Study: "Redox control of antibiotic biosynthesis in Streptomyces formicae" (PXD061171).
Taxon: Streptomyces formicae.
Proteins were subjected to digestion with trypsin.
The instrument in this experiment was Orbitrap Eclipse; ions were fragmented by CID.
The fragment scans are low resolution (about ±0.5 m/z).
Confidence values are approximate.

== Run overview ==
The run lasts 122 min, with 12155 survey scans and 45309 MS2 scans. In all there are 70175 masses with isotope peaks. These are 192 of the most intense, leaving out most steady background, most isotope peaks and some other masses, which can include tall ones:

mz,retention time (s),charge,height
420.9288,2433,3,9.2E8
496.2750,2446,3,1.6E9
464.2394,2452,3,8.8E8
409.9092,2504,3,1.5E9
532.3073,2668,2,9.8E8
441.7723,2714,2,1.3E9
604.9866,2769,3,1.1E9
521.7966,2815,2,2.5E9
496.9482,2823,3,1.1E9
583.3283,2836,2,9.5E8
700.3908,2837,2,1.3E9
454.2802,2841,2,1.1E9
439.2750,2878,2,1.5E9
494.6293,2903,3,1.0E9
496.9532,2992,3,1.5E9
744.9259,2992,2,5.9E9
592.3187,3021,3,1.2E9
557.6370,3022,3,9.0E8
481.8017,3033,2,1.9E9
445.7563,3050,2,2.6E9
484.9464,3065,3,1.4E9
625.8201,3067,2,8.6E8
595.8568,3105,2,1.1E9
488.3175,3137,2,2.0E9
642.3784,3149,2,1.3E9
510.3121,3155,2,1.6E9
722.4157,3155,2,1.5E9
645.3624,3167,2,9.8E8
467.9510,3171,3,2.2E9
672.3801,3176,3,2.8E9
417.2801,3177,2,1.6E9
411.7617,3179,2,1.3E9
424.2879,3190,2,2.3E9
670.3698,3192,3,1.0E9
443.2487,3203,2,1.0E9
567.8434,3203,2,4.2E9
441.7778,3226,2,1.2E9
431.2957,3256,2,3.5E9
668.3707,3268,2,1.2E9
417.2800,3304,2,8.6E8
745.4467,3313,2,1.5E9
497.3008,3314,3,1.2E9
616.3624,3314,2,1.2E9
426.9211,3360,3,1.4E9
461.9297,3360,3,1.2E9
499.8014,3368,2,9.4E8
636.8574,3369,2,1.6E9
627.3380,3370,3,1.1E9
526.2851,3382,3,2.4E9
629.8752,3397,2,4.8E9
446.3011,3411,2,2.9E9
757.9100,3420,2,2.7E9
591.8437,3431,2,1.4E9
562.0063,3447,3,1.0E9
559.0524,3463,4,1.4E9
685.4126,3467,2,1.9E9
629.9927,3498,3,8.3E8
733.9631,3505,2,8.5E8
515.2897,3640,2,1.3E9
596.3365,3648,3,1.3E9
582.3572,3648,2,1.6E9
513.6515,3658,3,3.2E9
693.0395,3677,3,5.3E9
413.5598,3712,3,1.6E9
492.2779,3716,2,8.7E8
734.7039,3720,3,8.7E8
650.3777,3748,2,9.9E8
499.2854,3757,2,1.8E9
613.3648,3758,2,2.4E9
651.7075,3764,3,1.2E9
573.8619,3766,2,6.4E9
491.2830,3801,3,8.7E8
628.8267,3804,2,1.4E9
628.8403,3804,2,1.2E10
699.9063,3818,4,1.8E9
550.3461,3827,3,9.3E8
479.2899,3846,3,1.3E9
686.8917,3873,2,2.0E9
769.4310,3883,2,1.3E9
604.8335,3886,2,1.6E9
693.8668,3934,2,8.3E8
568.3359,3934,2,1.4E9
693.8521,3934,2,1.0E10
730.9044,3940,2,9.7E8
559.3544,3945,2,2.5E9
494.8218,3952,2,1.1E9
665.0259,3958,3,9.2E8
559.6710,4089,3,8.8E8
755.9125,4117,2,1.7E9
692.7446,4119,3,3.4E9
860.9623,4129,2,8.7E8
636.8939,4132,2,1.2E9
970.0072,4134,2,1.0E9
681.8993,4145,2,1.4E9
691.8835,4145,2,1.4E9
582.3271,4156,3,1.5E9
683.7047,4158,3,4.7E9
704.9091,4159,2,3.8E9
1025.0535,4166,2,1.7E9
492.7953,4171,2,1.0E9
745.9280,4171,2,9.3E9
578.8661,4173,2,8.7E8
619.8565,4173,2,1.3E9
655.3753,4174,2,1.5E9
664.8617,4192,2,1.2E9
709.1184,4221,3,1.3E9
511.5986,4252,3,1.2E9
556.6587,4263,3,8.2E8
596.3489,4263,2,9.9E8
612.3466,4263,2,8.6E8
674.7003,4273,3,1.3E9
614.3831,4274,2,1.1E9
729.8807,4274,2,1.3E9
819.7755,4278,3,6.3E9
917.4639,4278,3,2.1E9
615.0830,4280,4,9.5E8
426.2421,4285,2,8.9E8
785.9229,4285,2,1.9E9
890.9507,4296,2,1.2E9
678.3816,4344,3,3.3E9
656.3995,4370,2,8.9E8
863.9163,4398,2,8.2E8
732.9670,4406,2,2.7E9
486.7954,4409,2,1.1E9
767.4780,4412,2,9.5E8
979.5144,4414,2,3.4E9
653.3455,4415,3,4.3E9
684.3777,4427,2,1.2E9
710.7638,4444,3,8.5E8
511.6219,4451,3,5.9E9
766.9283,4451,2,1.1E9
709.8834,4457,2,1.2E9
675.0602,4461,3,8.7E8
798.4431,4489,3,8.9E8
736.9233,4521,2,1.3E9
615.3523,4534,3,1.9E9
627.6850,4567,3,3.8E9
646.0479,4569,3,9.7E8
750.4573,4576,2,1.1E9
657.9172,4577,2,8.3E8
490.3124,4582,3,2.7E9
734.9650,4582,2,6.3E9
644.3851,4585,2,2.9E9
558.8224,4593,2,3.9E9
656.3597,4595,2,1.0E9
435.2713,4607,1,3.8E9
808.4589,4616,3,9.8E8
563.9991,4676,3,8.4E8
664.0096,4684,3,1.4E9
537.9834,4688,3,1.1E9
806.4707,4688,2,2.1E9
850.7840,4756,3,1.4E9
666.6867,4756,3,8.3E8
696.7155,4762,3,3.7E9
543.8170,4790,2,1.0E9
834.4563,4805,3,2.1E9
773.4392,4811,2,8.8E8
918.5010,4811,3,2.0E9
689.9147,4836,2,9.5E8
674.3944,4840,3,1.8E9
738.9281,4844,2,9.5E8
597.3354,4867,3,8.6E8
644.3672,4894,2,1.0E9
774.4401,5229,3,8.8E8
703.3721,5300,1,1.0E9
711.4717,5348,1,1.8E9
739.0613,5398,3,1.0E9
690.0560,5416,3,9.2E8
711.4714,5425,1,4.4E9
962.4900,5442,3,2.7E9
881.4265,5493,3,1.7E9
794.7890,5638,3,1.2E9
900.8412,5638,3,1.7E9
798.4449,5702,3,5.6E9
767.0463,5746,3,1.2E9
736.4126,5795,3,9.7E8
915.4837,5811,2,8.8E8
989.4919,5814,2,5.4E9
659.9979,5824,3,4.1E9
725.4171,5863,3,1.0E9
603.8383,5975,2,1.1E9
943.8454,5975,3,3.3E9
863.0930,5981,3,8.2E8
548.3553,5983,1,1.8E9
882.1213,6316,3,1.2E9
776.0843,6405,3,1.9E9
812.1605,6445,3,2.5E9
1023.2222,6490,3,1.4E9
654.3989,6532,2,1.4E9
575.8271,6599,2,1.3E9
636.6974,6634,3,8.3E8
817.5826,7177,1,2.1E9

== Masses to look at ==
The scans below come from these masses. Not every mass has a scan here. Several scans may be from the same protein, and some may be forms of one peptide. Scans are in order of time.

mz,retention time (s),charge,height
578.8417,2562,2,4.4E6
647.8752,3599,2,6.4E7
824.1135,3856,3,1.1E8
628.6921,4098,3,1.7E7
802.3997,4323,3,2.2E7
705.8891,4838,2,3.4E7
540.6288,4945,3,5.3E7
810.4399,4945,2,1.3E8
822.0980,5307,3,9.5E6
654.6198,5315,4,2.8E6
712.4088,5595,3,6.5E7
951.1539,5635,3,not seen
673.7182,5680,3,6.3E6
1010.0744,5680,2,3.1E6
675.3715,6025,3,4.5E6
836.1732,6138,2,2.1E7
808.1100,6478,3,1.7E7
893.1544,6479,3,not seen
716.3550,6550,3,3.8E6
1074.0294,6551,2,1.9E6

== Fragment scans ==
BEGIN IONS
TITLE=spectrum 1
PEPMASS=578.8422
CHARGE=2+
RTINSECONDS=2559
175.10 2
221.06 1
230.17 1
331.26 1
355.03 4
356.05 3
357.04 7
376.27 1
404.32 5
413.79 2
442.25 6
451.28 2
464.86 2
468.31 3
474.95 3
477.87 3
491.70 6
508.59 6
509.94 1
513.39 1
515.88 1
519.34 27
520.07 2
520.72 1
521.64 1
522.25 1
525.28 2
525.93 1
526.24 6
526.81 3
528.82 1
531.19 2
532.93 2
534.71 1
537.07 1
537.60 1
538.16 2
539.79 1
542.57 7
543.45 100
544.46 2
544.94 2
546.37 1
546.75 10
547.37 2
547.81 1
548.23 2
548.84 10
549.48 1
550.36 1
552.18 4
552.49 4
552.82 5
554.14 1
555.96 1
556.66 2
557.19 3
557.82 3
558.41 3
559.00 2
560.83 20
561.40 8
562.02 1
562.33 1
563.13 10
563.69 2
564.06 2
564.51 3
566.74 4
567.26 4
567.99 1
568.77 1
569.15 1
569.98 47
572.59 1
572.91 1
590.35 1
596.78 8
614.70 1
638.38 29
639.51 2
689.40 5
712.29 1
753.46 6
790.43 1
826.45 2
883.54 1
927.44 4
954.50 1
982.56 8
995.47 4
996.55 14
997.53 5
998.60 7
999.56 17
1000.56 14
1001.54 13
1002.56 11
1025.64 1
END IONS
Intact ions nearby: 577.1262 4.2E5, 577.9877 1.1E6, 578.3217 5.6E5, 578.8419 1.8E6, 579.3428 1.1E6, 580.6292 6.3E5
Possible peptides: {"(+304.21)-VDAVHGVR": "high, 99%"}
From: S-adenosylmethionine-dependent methyltransferase (KY5_2078c, A0A291Q6G1)
Matched peaks: 404.32 (b1); 451.28 (y4-NH3); 468.31 (y4); 519.34 (b2); 567.26 (y5); 569.98 (precursor-H2O++); 638.38 (y6); 639.51 (y6 M+1); 689.40 (b4); 753.46 (y7); 826.45 (b5); 982.56 (b7)

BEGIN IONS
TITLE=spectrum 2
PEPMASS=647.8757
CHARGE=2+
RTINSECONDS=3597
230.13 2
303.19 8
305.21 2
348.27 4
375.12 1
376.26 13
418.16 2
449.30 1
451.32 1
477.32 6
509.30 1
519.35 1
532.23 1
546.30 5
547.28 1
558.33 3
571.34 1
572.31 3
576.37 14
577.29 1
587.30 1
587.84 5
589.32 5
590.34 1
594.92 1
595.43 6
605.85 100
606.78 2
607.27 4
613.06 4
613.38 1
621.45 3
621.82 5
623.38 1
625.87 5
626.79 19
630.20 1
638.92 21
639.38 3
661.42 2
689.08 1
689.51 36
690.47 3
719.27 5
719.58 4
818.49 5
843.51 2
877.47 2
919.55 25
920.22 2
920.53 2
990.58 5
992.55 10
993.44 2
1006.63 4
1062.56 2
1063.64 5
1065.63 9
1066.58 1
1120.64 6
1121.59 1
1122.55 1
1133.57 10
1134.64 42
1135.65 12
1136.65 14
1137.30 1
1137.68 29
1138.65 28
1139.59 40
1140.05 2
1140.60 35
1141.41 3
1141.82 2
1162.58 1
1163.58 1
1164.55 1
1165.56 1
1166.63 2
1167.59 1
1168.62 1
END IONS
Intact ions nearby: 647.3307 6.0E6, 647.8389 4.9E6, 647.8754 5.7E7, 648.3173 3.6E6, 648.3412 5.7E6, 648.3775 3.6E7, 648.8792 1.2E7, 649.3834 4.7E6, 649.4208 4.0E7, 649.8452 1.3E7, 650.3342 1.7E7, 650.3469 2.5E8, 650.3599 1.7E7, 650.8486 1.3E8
Possible peptides: {"(+304.21)-ATVLPGYGGR": "high, 99%"}
From: DUF5107 domain-containing protein (KY5_6833, A0A291QJF6)
Matched peaks: 348.27 (a1); 376.26 (b1); 477.32 (b2); 558.33 (b3-H2O); 576.37 (b3); 577.29 (b3 M+1); 589.32 (y6-NH3); 590.34 (y6-NH3 M+1); 638.92 (precursor-H2O++); 689.51 (b4); 690.47 (b4 M+1); 719.27 (y7); 818.49 (y8); 843.51 (b6); 919.55 (y9); 1006.63 (b7); 1063.64 (b8); 1120.64 (b9); 1121.59 (b9 M+1)

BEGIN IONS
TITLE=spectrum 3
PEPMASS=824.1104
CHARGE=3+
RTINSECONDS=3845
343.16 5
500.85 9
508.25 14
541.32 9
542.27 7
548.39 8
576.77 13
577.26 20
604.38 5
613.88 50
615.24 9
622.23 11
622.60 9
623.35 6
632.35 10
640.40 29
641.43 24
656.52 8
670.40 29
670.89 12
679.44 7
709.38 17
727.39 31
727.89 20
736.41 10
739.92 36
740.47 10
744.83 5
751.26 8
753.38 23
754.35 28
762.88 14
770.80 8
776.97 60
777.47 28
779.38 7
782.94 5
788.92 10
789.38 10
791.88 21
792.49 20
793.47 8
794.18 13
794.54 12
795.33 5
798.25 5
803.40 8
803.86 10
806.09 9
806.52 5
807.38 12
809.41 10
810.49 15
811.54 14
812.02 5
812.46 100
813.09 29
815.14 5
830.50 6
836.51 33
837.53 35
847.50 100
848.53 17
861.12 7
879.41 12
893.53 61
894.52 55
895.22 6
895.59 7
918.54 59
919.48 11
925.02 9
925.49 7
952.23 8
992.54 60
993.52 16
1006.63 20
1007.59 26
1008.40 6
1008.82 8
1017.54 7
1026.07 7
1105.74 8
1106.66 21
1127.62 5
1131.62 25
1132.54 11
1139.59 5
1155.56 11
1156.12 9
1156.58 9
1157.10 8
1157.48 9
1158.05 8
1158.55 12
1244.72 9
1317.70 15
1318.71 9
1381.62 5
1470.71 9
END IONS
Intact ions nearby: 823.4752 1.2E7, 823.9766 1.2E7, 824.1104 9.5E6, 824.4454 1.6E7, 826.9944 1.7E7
Possible peptides: {"(+304.21)-DSDEAGLPHINVAPNQGK(+304.21)": "high, 99%"}
From: O-methyltransferase (KY5_2405, A0A291Q7E9)
Matched peaks: 508.25 (y2); 604.38 (b3-H2O); 613.88 (b9++); 622.23 (b3); 670.40 (b10++); 727.39 (b11++); 739.92 (y11++); 751.26 (b4); 776.97 (b12++); 812.46 (b13++); 830.50 (y5-NH3); 847.50 (y5); 848.53 (y5 M+1); 879.41 (b6); 918.54 (y6); 919.48 (y6 M+1); 925.02 (y15++); 992.54 (b7); 993.52 (b7 M+1); 1026.07 (y17++); 1131.62 (y8); 1132.54 (y8 M+1); 1244.72 (y9); 1381.62 (y10)

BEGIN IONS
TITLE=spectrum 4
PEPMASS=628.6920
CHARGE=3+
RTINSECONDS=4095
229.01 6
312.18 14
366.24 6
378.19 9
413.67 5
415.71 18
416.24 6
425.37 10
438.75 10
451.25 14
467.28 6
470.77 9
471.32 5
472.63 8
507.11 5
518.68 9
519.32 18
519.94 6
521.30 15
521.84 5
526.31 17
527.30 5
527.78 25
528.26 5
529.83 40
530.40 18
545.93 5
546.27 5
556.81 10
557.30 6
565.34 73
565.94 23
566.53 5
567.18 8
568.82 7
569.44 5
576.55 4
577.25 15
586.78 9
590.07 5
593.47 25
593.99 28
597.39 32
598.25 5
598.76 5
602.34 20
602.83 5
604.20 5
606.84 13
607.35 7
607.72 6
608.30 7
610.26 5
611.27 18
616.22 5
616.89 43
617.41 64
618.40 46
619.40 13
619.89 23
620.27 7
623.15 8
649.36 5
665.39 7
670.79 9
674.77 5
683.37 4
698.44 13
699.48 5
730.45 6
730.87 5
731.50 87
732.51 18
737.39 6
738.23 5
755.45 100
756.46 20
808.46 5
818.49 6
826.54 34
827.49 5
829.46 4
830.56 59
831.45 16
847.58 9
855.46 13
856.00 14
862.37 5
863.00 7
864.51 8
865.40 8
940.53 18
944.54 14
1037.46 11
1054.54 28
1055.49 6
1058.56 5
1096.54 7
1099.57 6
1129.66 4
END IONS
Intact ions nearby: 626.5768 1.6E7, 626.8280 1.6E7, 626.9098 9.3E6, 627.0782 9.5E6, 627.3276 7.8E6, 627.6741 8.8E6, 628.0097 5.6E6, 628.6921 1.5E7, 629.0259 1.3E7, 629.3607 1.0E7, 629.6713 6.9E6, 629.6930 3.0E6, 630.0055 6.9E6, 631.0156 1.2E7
Possible peptides: {"(+304.21)-VDVLVNNAGTATLHR": "high, 99%"}
From: 3-oxoacyl-[acyl-carrier protein] reductase (KY5_0707, A0A291Q2K7)
Matched peaks: 312.18 (y2); 378.19 (y7++); 425.37 (y3); 470.77 (y9++); 519.32 (b2); 526.31 (y4); 527.30 (y4 M+1); 527.78 (y10++); 529.83 (b7++); 565.34 (b8++); 577.25 (y11++); 593.99 (b9++); 597.39 (y5); 598.25 (y5 M+1); 683.37 (y13++); 698.44 (y6); 699.48 (y6 M+1); 730.45 (b12++); 731.50 (b4); 732.51 (b4 M+1); 737.39 (y7-H2O); 755.45 (y7); 756.46 (y7 M+1); 808.46 (y8-H2O); 826.54 (y8); 827.49 (y8 M+1); 830.56 (b5); 831.45 (b5 M+1); 855.46 (b14++); 940.53 (y9); 944.54 (b6); 1054.54 (y10); 1055.49 (y10 M+1); 1058.56 (b7); 1129.66 (b8)

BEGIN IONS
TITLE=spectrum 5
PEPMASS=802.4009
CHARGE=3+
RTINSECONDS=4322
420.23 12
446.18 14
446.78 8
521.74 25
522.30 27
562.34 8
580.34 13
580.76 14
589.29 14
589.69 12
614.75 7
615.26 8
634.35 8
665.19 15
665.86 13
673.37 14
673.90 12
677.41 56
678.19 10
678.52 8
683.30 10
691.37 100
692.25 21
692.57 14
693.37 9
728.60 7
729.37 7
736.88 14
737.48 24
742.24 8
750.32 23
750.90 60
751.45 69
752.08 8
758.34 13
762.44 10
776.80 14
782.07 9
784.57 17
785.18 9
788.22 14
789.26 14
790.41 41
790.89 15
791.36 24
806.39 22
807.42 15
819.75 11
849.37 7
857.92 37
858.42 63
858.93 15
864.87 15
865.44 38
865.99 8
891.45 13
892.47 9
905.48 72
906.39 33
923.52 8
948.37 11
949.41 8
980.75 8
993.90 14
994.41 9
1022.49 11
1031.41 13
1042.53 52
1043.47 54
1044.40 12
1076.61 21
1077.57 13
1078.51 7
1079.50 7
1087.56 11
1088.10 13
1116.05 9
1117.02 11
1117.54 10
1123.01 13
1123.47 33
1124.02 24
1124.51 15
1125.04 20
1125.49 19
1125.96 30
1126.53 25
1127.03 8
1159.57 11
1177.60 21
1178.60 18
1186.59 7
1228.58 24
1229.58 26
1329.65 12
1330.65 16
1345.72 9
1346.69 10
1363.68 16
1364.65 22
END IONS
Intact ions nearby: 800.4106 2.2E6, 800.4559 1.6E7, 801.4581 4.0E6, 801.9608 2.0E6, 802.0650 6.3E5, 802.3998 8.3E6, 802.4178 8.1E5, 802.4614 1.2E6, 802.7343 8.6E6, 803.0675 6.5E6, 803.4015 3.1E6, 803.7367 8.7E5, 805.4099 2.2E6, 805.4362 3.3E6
Possible peptides: {"(+304.21)-DAADITGQTWHVDGGMTIGR": "high, 99%"}
From: 3-oxoacyl-[acyl-carrier protein] reductase (KY5_0707, A0A291Q2K7)
Matched peaks: 420.23 (b1); 521.74 (y10++); 562.34 (b3); 614.75 (y11++); 634.35 (y6); 673.37 (y7-H2O or b10-H2O++); 677.41 (b4); 691.37 (y7); 692.25 (y7 M+1); 750.90 (b11++); 758.34 (y14++); 762.44 (a5); 790.41 (b5); 806.39 (y8); 858.42 (b13++); 864.87 (y16++); 891.45 (b6); 892.47 (b6 M+1); 905.48 (y9); 906.39 (y9 M+1); 980.75 (b16++); 1042.53 (y10); 1076.61 (b8); 1077.57 (b8 M+1); 1087.56 (b18++); 1116.05 (b19++); 1159.57 (b9-H2O); 1177.60 (b9); 1178.60 (b9 M+1); 1228.58 (y11); 1329.65 (y12); 1345.72 (b10-H2O); 1363.68 (b10)

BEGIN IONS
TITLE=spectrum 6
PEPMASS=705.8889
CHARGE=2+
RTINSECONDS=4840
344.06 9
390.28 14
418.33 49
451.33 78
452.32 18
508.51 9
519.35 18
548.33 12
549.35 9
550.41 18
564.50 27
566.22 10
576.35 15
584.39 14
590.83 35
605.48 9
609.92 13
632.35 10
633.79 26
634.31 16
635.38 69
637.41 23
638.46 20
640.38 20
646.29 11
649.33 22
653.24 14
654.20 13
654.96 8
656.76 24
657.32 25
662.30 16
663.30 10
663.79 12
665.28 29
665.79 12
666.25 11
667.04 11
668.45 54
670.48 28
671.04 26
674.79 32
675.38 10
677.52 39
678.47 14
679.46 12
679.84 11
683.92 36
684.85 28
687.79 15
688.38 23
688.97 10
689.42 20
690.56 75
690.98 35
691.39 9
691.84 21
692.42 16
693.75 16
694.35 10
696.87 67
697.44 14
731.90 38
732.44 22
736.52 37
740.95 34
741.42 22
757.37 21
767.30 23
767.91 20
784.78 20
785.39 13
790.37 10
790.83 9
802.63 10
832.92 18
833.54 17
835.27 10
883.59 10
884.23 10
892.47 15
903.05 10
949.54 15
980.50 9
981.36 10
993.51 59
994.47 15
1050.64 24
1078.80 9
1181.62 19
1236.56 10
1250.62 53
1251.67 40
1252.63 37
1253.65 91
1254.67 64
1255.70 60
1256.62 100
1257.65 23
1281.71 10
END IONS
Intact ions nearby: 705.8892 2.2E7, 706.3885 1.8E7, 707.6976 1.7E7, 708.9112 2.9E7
Possible peptides: {"(+304.21)-LTGEPFTWR": "fairly high, 90%"}
From: Mycothiol-dependent maleylpyruvate isomerase metal-binding domain-containing protein (KY5_7816, A0A291QMW9)
Matched peaks: 390.28 (a1); 418.33 (b1); 519.35 (b2); 548.33 (a3); 576.35 (b3); 696.87 (precursor-H2O++); 835.27 (y6); 892.47 (y7); 949.54 (b6); 993.51 (y8); 994.47 (y8 M+1); 1050.64 (b7); 1236.56 (b8)

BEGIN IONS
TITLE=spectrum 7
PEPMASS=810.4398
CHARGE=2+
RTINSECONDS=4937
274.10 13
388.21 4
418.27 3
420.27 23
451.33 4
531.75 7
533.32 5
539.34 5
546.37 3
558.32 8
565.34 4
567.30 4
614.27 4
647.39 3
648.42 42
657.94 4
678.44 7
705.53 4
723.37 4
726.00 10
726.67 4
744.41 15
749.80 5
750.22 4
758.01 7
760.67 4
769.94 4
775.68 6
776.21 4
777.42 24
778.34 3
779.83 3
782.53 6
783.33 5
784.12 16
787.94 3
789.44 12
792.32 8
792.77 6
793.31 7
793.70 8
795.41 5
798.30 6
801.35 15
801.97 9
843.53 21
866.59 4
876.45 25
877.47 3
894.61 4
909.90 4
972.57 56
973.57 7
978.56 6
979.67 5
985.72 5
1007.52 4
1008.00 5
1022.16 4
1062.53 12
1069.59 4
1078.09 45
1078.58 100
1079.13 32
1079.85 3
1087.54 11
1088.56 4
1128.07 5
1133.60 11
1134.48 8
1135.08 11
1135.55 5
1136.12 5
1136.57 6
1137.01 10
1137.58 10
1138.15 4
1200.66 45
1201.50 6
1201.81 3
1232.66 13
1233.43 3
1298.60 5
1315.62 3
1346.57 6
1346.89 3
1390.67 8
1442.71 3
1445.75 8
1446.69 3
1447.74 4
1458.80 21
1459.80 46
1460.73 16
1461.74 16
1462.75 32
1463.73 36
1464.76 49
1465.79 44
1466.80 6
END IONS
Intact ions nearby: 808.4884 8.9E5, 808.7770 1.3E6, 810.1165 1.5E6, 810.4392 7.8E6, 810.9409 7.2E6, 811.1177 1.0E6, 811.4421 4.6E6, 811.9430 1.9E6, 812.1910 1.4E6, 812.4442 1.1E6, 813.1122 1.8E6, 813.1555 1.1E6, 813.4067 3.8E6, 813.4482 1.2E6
Possible peptides: {"(+304.21)-DLDEVWAVNVR": "high, 99%"}
From: 3-oxoacyl-[acyl-carrier protein] reductase (KY5_0707, A0A291Q2K7)
Matched peaks: 274.10 (y2); 388.21 (y3); 420.27 (b1); 533.32 (b2); 558.32 (y5); 648.42 (b3); 744.41 (y6); 777.42 (b4); 778.34 (b4 M+1); 801.35 (precursor-H2O++); 843.53 (y7); 876.45 (b5); 877.47 (b5 M+1); 972.57 (y8); 973.57 (y8 M+1); 1062.53 (b6); 1069.59 (y9-H2O); 1087.54 (y9); 1088.56 (y9 M+1); 1133.60 (b7); 1134.48 (b7 M+1); 1200.66 (y10); 1201.50 (y10 M+1); 1232.66 (b8); 1445.75 (b10); 1446.69 (b10 M+1)

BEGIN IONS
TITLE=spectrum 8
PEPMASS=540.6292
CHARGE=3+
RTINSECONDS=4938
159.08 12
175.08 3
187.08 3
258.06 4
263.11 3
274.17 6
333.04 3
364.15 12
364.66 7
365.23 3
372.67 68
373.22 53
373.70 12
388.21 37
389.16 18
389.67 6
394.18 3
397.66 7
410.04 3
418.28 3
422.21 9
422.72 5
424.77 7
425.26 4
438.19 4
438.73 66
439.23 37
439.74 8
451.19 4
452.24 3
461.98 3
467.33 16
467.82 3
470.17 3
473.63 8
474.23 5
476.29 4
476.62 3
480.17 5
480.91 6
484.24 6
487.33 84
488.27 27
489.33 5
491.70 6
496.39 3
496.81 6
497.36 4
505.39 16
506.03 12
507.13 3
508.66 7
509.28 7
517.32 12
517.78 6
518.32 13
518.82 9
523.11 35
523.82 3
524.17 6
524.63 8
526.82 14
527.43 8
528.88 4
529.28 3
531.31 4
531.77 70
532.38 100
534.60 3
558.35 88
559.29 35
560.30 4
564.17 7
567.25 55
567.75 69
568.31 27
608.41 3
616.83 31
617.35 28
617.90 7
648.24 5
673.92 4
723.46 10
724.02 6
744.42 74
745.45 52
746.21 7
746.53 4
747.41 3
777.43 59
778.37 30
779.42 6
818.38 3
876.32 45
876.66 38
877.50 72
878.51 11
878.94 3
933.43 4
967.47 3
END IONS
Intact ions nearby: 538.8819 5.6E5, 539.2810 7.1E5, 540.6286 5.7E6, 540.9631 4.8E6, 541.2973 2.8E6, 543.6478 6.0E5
Same neutral mass as scan 7, at another charge and at about the same time. Recurring here: that scan's b4, y2, y3, y5 and y6.
Possible peptides: {"(+304.21)-DLDEVWAVNVR": "high, 99%"}
From: 3-oxoacyl-[acyl-carrier protein] reductase (KY5_0707, A0A291Q2K7)
Matched peaks: 159.08 (imm(W)); 175.08 (y1); 274.17 (y2); 372.67 (y6++); 388.21 (y3); 422.21 (y7++); 438.73 (b5++); 487.33 (y4); 488.27 (y4 M+1); 505.39 (a2); 531.77 (b6++); 558.35 (y5); 559.29 (y5 M+1); 567.75 (b7++); 616.83 (b8++); 723.46 (b10++); 744.42 (y6); 777.43 (b4); 778.37 (b4 M+1)

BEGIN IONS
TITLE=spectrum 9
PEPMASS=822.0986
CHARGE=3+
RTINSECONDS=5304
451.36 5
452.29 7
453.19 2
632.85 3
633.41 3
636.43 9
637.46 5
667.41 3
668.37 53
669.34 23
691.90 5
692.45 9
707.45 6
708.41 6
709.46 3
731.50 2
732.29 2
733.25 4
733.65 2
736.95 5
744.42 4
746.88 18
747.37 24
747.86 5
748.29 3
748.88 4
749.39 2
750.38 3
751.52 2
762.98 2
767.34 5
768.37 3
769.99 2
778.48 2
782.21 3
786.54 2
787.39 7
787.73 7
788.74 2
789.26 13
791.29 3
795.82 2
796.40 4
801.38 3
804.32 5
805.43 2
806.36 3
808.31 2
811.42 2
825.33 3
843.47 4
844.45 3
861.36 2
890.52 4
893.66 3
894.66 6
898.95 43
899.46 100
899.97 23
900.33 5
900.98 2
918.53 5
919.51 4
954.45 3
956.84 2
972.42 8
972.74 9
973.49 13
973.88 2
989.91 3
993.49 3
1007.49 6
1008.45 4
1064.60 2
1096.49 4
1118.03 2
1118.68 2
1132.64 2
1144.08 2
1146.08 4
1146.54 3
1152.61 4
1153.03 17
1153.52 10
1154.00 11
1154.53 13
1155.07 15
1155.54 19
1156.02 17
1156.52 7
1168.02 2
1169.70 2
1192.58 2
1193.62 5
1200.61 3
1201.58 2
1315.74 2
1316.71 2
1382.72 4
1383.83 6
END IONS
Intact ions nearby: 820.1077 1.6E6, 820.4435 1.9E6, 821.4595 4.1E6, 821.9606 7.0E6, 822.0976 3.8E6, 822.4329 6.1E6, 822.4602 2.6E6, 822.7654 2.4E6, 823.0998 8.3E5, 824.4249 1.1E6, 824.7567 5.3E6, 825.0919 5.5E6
Relative to scan 7, this peptide measures about 844.41 Da heavier. Recurring here: that scan's y6, y7, y8 and y10.
Possible peptides: {"(+304.21)-FTDVPERDLDEVWAVNVR": "high, 99%"}
From: 3-oxoacyl-[acyl-carrier protein] reductase (KY5_0707, A0A291Q2K7)
Matched peaks: 452.29 (b1); 453.19 (b1 M+1); 668.37 (b3); 669.34 (b3 M+1); 744.42 (y6); 747.37 (b10++); 767.34 (b4); 843.47 (y7); 899.46 (y15++); 972.74 (y8); 993.49 (b6); 1200.61 (y10); 1201.58 (y10 M+1); 1315.74 (y11); 1316.71 (y11 M+1)

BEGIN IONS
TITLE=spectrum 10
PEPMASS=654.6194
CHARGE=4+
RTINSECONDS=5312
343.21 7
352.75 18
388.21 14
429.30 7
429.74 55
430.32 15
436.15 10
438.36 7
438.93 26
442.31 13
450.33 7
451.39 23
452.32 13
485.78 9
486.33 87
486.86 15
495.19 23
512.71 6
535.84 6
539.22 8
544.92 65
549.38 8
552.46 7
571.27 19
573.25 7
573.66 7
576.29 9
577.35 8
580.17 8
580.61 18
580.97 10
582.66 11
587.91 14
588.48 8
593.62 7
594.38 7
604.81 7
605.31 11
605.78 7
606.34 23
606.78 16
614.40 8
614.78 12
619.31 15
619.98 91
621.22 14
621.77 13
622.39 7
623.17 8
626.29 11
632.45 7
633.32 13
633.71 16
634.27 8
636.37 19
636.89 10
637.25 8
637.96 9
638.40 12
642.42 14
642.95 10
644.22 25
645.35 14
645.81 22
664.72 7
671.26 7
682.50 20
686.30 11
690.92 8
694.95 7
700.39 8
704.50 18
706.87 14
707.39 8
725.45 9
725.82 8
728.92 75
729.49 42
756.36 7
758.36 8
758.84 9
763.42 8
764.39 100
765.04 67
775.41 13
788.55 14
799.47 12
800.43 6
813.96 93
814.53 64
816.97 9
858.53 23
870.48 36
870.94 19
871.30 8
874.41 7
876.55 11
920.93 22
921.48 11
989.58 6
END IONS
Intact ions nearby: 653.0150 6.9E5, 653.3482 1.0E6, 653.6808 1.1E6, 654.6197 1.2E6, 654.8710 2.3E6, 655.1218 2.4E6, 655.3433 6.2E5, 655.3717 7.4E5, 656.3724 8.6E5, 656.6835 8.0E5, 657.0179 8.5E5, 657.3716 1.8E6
Possible peptides: {"(+304.21)-SALGAATLVAGAAHHLALDEVPAR": "high, 99%"}
From: Cobalt-precorrin-6y C5-methyltransferase (KY5_1341c, A0A291Q3S9)
Matched peaks: 343.21 (y3); 442.31 (y4); 486.33 (y14+++); 571.27 (y5); 576.29 (b3); 633.32 (b4); 686.30 (y6); 700.39 (y13++); 704.50 (b5); 728.92 (y14++); 764.39 (y15++); 775.41 (b6); 799.47 (y7); 800.43 (y7 M+1); 813.96 (y16++); 816.97 (b15++); 858.53 (b7-H2O); 870.48 (y8); 876.55 (b7); 989.58 (b8)

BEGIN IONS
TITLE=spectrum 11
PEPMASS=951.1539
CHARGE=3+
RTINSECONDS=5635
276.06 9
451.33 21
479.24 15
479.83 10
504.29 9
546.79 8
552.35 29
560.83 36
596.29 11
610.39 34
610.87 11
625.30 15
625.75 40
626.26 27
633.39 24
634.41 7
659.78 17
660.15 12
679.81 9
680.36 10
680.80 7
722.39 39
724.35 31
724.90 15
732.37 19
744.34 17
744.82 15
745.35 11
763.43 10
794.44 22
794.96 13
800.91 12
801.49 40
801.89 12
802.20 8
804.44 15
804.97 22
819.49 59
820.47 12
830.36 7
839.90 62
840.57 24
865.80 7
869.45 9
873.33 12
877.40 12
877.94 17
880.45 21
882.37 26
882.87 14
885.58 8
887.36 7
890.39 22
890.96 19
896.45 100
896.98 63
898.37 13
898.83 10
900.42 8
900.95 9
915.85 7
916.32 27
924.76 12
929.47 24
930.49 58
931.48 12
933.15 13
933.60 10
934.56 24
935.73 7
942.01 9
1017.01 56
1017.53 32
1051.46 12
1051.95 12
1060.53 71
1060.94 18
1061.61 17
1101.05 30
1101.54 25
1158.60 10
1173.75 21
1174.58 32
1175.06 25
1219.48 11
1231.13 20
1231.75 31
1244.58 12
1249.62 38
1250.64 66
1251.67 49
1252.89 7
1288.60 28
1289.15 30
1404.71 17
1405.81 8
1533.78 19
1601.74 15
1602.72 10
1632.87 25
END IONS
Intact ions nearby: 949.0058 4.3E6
Possible peptides: {"(+304.21)-DLTEHGYVVEC(+57.02)ALLQSVELDTR": "high, 99%"}
From: Cobalt-precorrin-6y C5-methyltransferase (KY5_1341c, A0A291Q3S9)
Matched peaks: 276.06 (y2); 479.24 (b6++); 504.29 (y4); 560.83 (b7++); 610.39 (b8++); 633.39 (y5); 659.78 (b9++); 724.35 (b10++); 732.37 (y6); 763.43 (b4); 802.20 (y7-NH3); 804.44 (b11++); 819.49 (y7); 820.47 (y7 M+1); 839.90 (b12++); 882.37 (b5-H2O); 887.36 (b13-H2O++); 896.45 (b13++); 900.42 (b5); 929.47 (y8-H2O or a6); 1017.01 (b15++); 1060.53 (y9); 1173.75 (y10); 1174.58 (b18++); 1219.48 (b8); 1231.13 (b19++); 1244.58 (y11); 1288.60 (b20++); 1404.71 (y12); 1405.81 (y12 M+1); 1533.78 (y13); 1632.87 (y14)

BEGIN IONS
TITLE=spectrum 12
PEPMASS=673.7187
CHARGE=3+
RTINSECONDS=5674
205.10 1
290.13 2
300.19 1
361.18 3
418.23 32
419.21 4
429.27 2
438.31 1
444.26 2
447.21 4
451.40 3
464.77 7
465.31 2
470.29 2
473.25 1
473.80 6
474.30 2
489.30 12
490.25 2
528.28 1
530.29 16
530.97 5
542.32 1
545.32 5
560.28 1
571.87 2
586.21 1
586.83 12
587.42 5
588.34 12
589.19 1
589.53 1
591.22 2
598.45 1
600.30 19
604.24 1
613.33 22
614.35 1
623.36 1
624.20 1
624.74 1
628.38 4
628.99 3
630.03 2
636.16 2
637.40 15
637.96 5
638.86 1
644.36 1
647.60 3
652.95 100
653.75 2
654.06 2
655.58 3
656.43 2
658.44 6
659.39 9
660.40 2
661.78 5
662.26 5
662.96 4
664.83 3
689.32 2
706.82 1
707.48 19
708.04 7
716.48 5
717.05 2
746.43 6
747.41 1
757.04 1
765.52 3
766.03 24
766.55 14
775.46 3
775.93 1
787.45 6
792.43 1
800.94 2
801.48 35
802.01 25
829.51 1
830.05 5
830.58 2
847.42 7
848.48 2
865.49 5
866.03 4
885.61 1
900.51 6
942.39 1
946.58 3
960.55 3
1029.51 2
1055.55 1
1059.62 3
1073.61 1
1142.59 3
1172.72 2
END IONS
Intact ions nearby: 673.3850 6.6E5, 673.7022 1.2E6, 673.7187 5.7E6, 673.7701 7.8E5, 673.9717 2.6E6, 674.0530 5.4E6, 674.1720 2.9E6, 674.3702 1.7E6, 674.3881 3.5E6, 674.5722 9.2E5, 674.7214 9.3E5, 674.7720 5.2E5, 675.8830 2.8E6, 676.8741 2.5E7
Possible peptides: {"(+304.21)-ILDQTALLTSAVAGADR": "high, 99%"}
From: Mycothiol-dependent maleylpyruvate isomerase metal-binding domain-containing protein (KY5_7816, A0A291QMW9)
Matched peaks: 290.13 (y2); 361.18 (y3); 418.23 (y4); 419.21 (y4 M+1); 489.30 (y5); 490.25 (y5 M+1); 530.29 (b7++); 586.83 (b8++); 588.34 (y6); 589.19 (y6 M+1); 637.40 (b9++); 659.39 (y7); 660.40 (y7 M+1); 707.48 (b11-H2O++); 716.48 (b11++); 746.43 (y8); 747.41 (y8 M+1); 766.03 (b12++); 801.48 (y16++ or b13++); 830.05 (b14++); 847.42 (y9); 848.48 (y9 M+1); 865.49 (b15++); 946.58 (b6); 960.55 (y10); 1059.62 (b7)

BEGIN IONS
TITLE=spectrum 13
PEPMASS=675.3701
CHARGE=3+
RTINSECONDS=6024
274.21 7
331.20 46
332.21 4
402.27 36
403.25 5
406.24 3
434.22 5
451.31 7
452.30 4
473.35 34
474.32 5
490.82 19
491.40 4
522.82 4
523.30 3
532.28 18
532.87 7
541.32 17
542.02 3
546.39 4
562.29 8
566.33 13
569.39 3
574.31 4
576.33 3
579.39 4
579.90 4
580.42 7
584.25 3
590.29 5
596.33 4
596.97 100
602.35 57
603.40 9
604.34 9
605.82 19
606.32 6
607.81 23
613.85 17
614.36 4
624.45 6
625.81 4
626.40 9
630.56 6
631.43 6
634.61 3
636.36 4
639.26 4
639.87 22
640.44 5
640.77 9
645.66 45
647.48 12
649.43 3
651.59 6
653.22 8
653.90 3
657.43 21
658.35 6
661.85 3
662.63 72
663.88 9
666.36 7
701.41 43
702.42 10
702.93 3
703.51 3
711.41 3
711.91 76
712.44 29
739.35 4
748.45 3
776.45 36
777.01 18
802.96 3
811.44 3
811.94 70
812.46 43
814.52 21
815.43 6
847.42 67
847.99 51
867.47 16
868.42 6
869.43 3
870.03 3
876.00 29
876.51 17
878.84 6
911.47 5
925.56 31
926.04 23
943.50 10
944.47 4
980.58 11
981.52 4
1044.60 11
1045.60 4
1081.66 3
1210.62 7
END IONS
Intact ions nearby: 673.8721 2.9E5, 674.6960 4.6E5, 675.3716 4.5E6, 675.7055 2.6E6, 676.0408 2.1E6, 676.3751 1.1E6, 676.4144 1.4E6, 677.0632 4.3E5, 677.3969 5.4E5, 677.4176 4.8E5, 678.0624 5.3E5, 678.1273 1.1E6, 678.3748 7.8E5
Possible peptides: {"(+304.21)-FTADQLTELVEAAGVR": "high, 99%"}
From: S-adenosylmethionine-dependent methyltransferase (KY5_2078c, A0A291Q6G1)
Matched peaks: 274.21 (y2); 331.20 (y3); 402.27 (y4); 403.25 (y4 M+1); 473.35 (y5); 474.32 (y5 M+1); 490.82 (b6++); 522.82 (y10++); 541.32 (b7++); 579.39 (y11++); 596.97 (b8-H2O++); 602.35 (y6); 603.40 (y6 M+1); 605.82 (b8++); 624.45 (b3); 662.63 (b9++); 701.41 (y7); 702.42 (y7 M+1); 711.91 (b10++); 739.35 (b4); 776.45 (b11++); 811.94 (b12++); 814.52 (y8); 815.43 (y8 M+1); 847.42 (b13++); 867.47 (b5); 868.42 (b5 M+1); 876.00 (b14++); 925.56 (b15++); 943.50 (y9); 944.47 (y9 M+1); 980.58 (b6); 981.52 (b6 M+1); 1044.60 (y10); 1045.60 (y10 M+1); 1081.66 (b7); 1210.62 (b8)

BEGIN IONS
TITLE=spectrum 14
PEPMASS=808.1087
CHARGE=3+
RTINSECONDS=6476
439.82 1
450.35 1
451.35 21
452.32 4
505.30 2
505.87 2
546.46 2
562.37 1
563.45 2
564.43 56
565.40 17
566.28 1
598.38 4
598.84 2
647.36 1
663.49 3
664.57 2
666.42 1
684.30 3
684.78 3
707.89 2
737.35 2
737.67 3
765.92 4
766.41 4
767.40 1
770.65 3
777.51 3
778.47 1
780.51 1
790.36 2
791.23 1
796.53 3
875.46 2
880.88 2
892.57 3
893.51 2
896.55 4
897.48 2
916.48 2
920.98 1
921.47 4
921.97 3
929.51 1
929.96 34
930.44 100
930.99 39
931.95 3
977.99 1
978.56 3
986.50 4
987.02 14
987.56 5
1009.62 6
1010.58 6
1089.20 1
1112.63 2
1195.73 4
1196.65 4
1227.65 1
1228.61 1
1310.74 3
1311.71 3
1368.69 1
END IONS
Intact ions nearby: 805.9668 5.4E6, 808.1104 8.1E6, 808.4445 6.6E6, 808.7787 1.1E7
Possible peptides: {"(+304.21)-TFLTELWDGYDNVLK(+304.21)": "high, 99%"}
From: Transcriptional factor in putative operon for degradation of branched-chain alkanes, nitroalkanes and may be also cyclic ketones, alkenoic acids (KY5_7028, A0A291QKL0)
Matched peaks: 451.35 (y1); 452.32 (y1 M+1); 564.43 (y2); 565.40 (y2 M+1); 598.38 (b7++); 663.49 (y3); 684.30 (b9++); 765.92 (b10++); 777.51 (y4); 778.47 (y4 M+1); 892.57 (y5); 893.51 (y5 M+1); 896.55 (b5); 897.48 (b5 M+1); 930.44 (b13++); 986.50 (b14++); 1009.62 (b6); 1112.63 (y7); 1195.73 (b7); 1196.65 (b7 M+1); 1227.65 (y8); 1228.61 (y8 M+1); 1310.74 (b8)

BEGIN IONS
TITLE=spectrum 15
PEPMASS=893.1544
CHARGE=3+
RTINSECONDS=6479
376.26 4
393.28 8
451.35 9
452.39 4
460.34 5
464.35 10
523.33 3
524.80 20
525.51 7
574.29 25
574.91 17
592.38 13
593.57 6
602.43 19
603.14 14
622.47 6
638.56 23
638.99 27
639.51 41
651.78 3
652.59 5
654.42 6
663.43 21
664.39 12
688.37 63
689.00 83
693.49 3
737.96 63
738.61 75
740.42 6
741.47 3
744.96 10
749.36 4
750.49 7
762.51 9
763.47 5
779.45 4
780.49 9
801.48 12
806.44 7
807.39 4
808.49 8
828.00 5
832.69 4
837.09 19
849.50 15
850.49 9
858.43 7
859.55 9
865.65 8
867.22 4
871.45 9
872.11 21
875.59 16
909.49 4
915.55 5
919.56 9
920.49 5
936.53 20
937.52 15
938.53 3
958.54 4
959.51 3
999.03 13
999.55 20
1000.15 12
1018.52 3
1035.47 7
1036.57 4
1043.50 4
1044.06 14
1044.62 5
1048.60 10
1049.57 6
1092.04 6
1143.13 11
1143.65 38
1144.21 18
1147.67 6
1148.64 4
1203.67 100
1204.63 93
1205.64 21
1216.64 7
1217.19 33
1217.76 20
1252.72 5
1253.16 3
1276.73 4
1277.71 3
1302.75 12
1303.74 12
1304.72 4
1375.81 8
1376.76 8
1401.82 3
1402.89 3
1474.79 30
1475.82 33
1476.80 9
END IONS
Possible peptides: {"(+304.21)-APEFGLEVEVVPAVSSVAQAFAR": "high, 99%"}
From: Cobalt-precorrin-6y C5-methyltransferase (KY5_1341c, A0A291Q3S9)
Matched peaks: 393.28 (y3); 464.35 (y4); 592.38 (y5); 593.57 (y5 M+1); 602.43 (b3); 638.99 (b9++); 663.43 (y6); 664.39 (y6 M+1); 688.37 (b10++); 737.96 (b11++); 749.36 (b4); 762.51 (y7); 763.47 (y7 M+1); 806.44 (b5); 807.39 (b5 M+1); 849.50 (y8); 850.49 (y8 M+1); 919.56 (b6); 920.49 (b6 M+1); 936.53 (y9); 937.52 (y9 M+1); 958.54 (b16++); 1018.52 (y10-NH3); 1044.06 (b18++); 1048.60 (b7); 1049.57 (b7 M+1); 1147.67 (b8); 1148.64 (b8 M+1); 1203.67 (y12); 1204.63 (y12 M+1); 1216.64 (b21++); 1276.73 (b9); 1277.71 (b9 M+1); 1302.75 (y13); 1303.74 (y13 M+1); 1375.81 (b10); 1376.76 (b10 M+1); 1401.82 (y14); 1402.89 (y14 M+1); 1474.79 (b11); 1475.82 (b11 M+1)

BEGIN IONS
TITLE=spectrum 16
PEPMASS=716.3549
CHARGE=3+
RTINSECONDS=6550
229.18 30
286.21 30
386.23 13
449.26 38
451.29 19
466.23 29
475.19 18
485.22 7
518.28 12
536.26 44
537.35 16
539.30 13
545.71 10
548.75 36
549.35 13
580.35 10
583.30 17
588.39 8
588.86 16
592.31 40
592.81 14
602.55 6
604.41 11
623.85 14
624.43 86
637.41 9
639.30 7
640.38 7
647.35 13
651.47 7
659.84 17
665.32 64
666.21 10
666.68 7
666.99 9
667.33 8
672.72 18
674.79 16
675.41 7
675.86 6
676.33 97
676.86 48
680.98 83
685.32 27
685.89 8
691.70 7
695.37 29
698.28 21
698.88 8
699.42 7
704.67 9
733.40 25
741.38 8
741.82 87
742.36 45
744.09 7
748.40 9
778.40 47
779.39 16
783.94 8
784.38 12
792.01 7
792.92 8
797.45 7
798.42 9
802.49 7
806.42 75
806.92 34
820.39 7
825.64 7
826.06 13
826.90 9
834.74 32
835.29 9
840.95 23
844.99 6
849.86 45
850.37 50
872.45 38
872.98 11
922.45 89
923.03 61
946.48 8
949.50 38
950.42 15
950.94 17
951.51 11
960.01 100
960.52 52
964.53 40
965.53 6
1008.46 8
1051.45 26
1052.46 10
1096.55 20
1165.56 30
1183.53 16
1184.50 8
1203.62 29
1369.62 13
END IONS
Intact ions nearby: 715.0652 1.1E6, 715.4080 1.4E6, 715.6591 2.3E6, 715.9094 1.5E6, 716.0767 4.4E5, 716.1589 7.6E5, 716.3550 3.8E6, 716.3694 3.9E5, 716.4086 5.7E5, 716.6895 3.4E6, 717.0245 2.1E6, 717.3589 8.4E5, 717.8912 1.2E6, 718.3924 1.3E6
Possible peptides: {"(+304.21)-LDAESEFSWLESYGPL": "high, 99%"}
From: DUF5107 domain-containing protein (KY5_6833, A0A291QJF6)
Matched peaks: 229.18 (y2); 286.21 (y3); 449.26 (y4); 518.28 (y5-H2O); 536.26 (y5); 537.35 (y5 M+1); 583.30 (b8-H2O++); 592.31 (b8++); 604.41 (b3); 647.35 (y6-H2O); 665.32 (y6); 666.21 (y6 M+1); 676.33 (b9-H2O++); 685.32 (b9++); 698.88 (y12-H2O++); 733.40 (b4); 741.82 (b10++); 778.40 (y7); 779.39 (y7 M+1); 797.45 (b11-H2O++); 802.49 (b5-H2O); 806.42 (b11++); 820.39 (b5); 840.95 (b12-H2O++); 850.37 (b12++); 922.45 (b13-H2O++); 946.48 (y8-H2O); 949.50 (b6); 950.42 (b6 M+1); 950.94 (b14-H2O++); 960.01 (b14++); 964.53 (y8); 965.53 (y8 M+1); 1008.46 (b15++); 1051.45 (y9); 1052.46 (y9 M+1); 1096.55 (b7); 1165.56 (b8-H2O); 1183.53 (b8); 1184.50 (b8 M+1); 1369.62 (b9)

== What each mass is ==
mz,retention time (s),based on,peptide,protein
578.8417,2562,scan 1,(+304.21)-VDAVHGVR,S-adenosylmethionine-dependent methyltransferase (A0A291Q6G1)
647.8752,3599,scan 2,(+304.21)-ATVLPGYGGR,DUF5107 domain-containing protein (A0A291QJF6)
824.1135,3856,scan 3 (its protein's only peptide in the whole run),(+304.21)-DSDEAGLPHINVAPNQGK(+304.21),O-methyltransferase (A0A291Q7E9) (rests on one peptide)
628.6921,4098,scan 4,(+304.21)-VDVLVNNAGTATLHR,3-oxoacyl-[acyl-carrier protein] reductase (A0A291Q2K7)
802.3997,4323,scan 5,(+304.21)-DAADITGQTWHVDGGMTIGR,3-oxoacyl-[acyl-carrier protein] reductase (A0A291Q2K7)
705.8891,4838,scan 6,(+304.21)-LTGEPFTWR,Mycothiol-dependent maleylpyruvate isomerase metal-binding domain-containing protein (A0A291QMW9)
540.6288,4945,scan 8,(+304.21)-DLDEVWAVNVR,3-oxoacyl-[acyl-carrier protein] reductase (A0A291Q2K7)
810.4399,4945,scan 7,(+304.21)-DLDEVWAVNVR,3-oxoacyl-[acyl-carrier protein] reductase (A0A291Q2K7)
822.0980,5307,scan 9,(+304.21)-FTDVPERDLDEVWAVNVR,3-oxoacyl-[acyl-carrier protein] reductase (A0A291Q2K7)
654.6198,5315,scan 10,(+304.21)-SALGAATLVAGAAHHLALDEVPAR,Cobalt-precorrin-6y C5-methyltransferase (A0A291Q3S9)
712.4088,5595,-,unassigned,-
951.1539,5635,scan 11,(+304.21)-DLTEHGYVVEC(+57.02)ALLQSVELDTR,Cobalt-precorrin-6y C5-methyltransferase (A0A291Q3S9)
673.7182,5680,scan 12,(+304.21)-ILDQTALLTSAVAGADR,Mycothiol-dependent maleylpyruvate isomerase metal-binding domain-containing protein (A0A291QMW9)
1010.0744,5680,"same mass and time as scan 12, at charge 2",(+304.21)-ILDQTALLTSAVAGADR,Mycothiol-dependent maleylpyruvate isomerase metal-binding domain-containing protein (A0A291QMW9)
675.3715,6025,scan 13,(+304.21)-FTADQLTELVEAAGVR,S-adenosylmethionine-dependent methyltransferase (A0A291Q6G1)
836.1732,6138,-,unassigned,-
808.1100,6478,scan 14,(+304.21)-TFLTELWDGYDNVLK(+304.21),"Transcriptional factor in putative operon for degradation of branched-chain alkanes, nitroalkanes and may be also cyclic ketones, alkenoic acids (A0A291QKL0)"
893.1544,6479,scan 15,(+304.21)-APEFGLEVEVVPAVSSVAQAFAR,Cobalt-precorrin-6y C5-methyltransferase (A0A291Q3S9)
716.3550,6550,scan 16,(+304.21)-LDAESEFSWLESYGPL,DUF5107 domain-containing protein (A0A291QJF6)
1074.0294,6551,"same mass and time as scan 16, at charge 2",(+304.21)-LDAESEFSWLESYGPL,DUF5107 domain-containing protein (A0A291QJF6)

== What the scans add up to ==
- Scans 1 and 13: 2 peptides of S-adenosylmethionine-dependent methyltransferase (KY5_2078c, A0A291Q6G1). These scans cover residues 202-225 of its 278 residues.
- Scans 2 and 16: 2 peptides of DUF5107 domain-containing protein (KY5_6833, A0A291QJF6). These scans cover residues 92-101 and 341-356 of its 657 residues.
- Scans 4, 5, 7, 8 and 9: 4 peptides of 3-oxoacyl-[acyl-carrier protein] reductase (KY5_0707, A0A291Q2K7). These scans cover residues 86-118 and 242-261 of its 275 residues.
- Scans 6 and 12: 2 peptides of Mycothiol-dependent maleylpyruvate isomerase metal-binding domain-containing protein (KY5_7816, A0A291QMW9). These scans cover residues 64-80 and 254-262 of its 317 residues.
- Scans 10, 11 and 15: 3 peptides of Cobalt-precorrin-6y C5-methyltransferase (KY5_1341c, A0A291Q3S9). These scans cover residues 21-44, 86-108 and 365-386 of its 408 residues.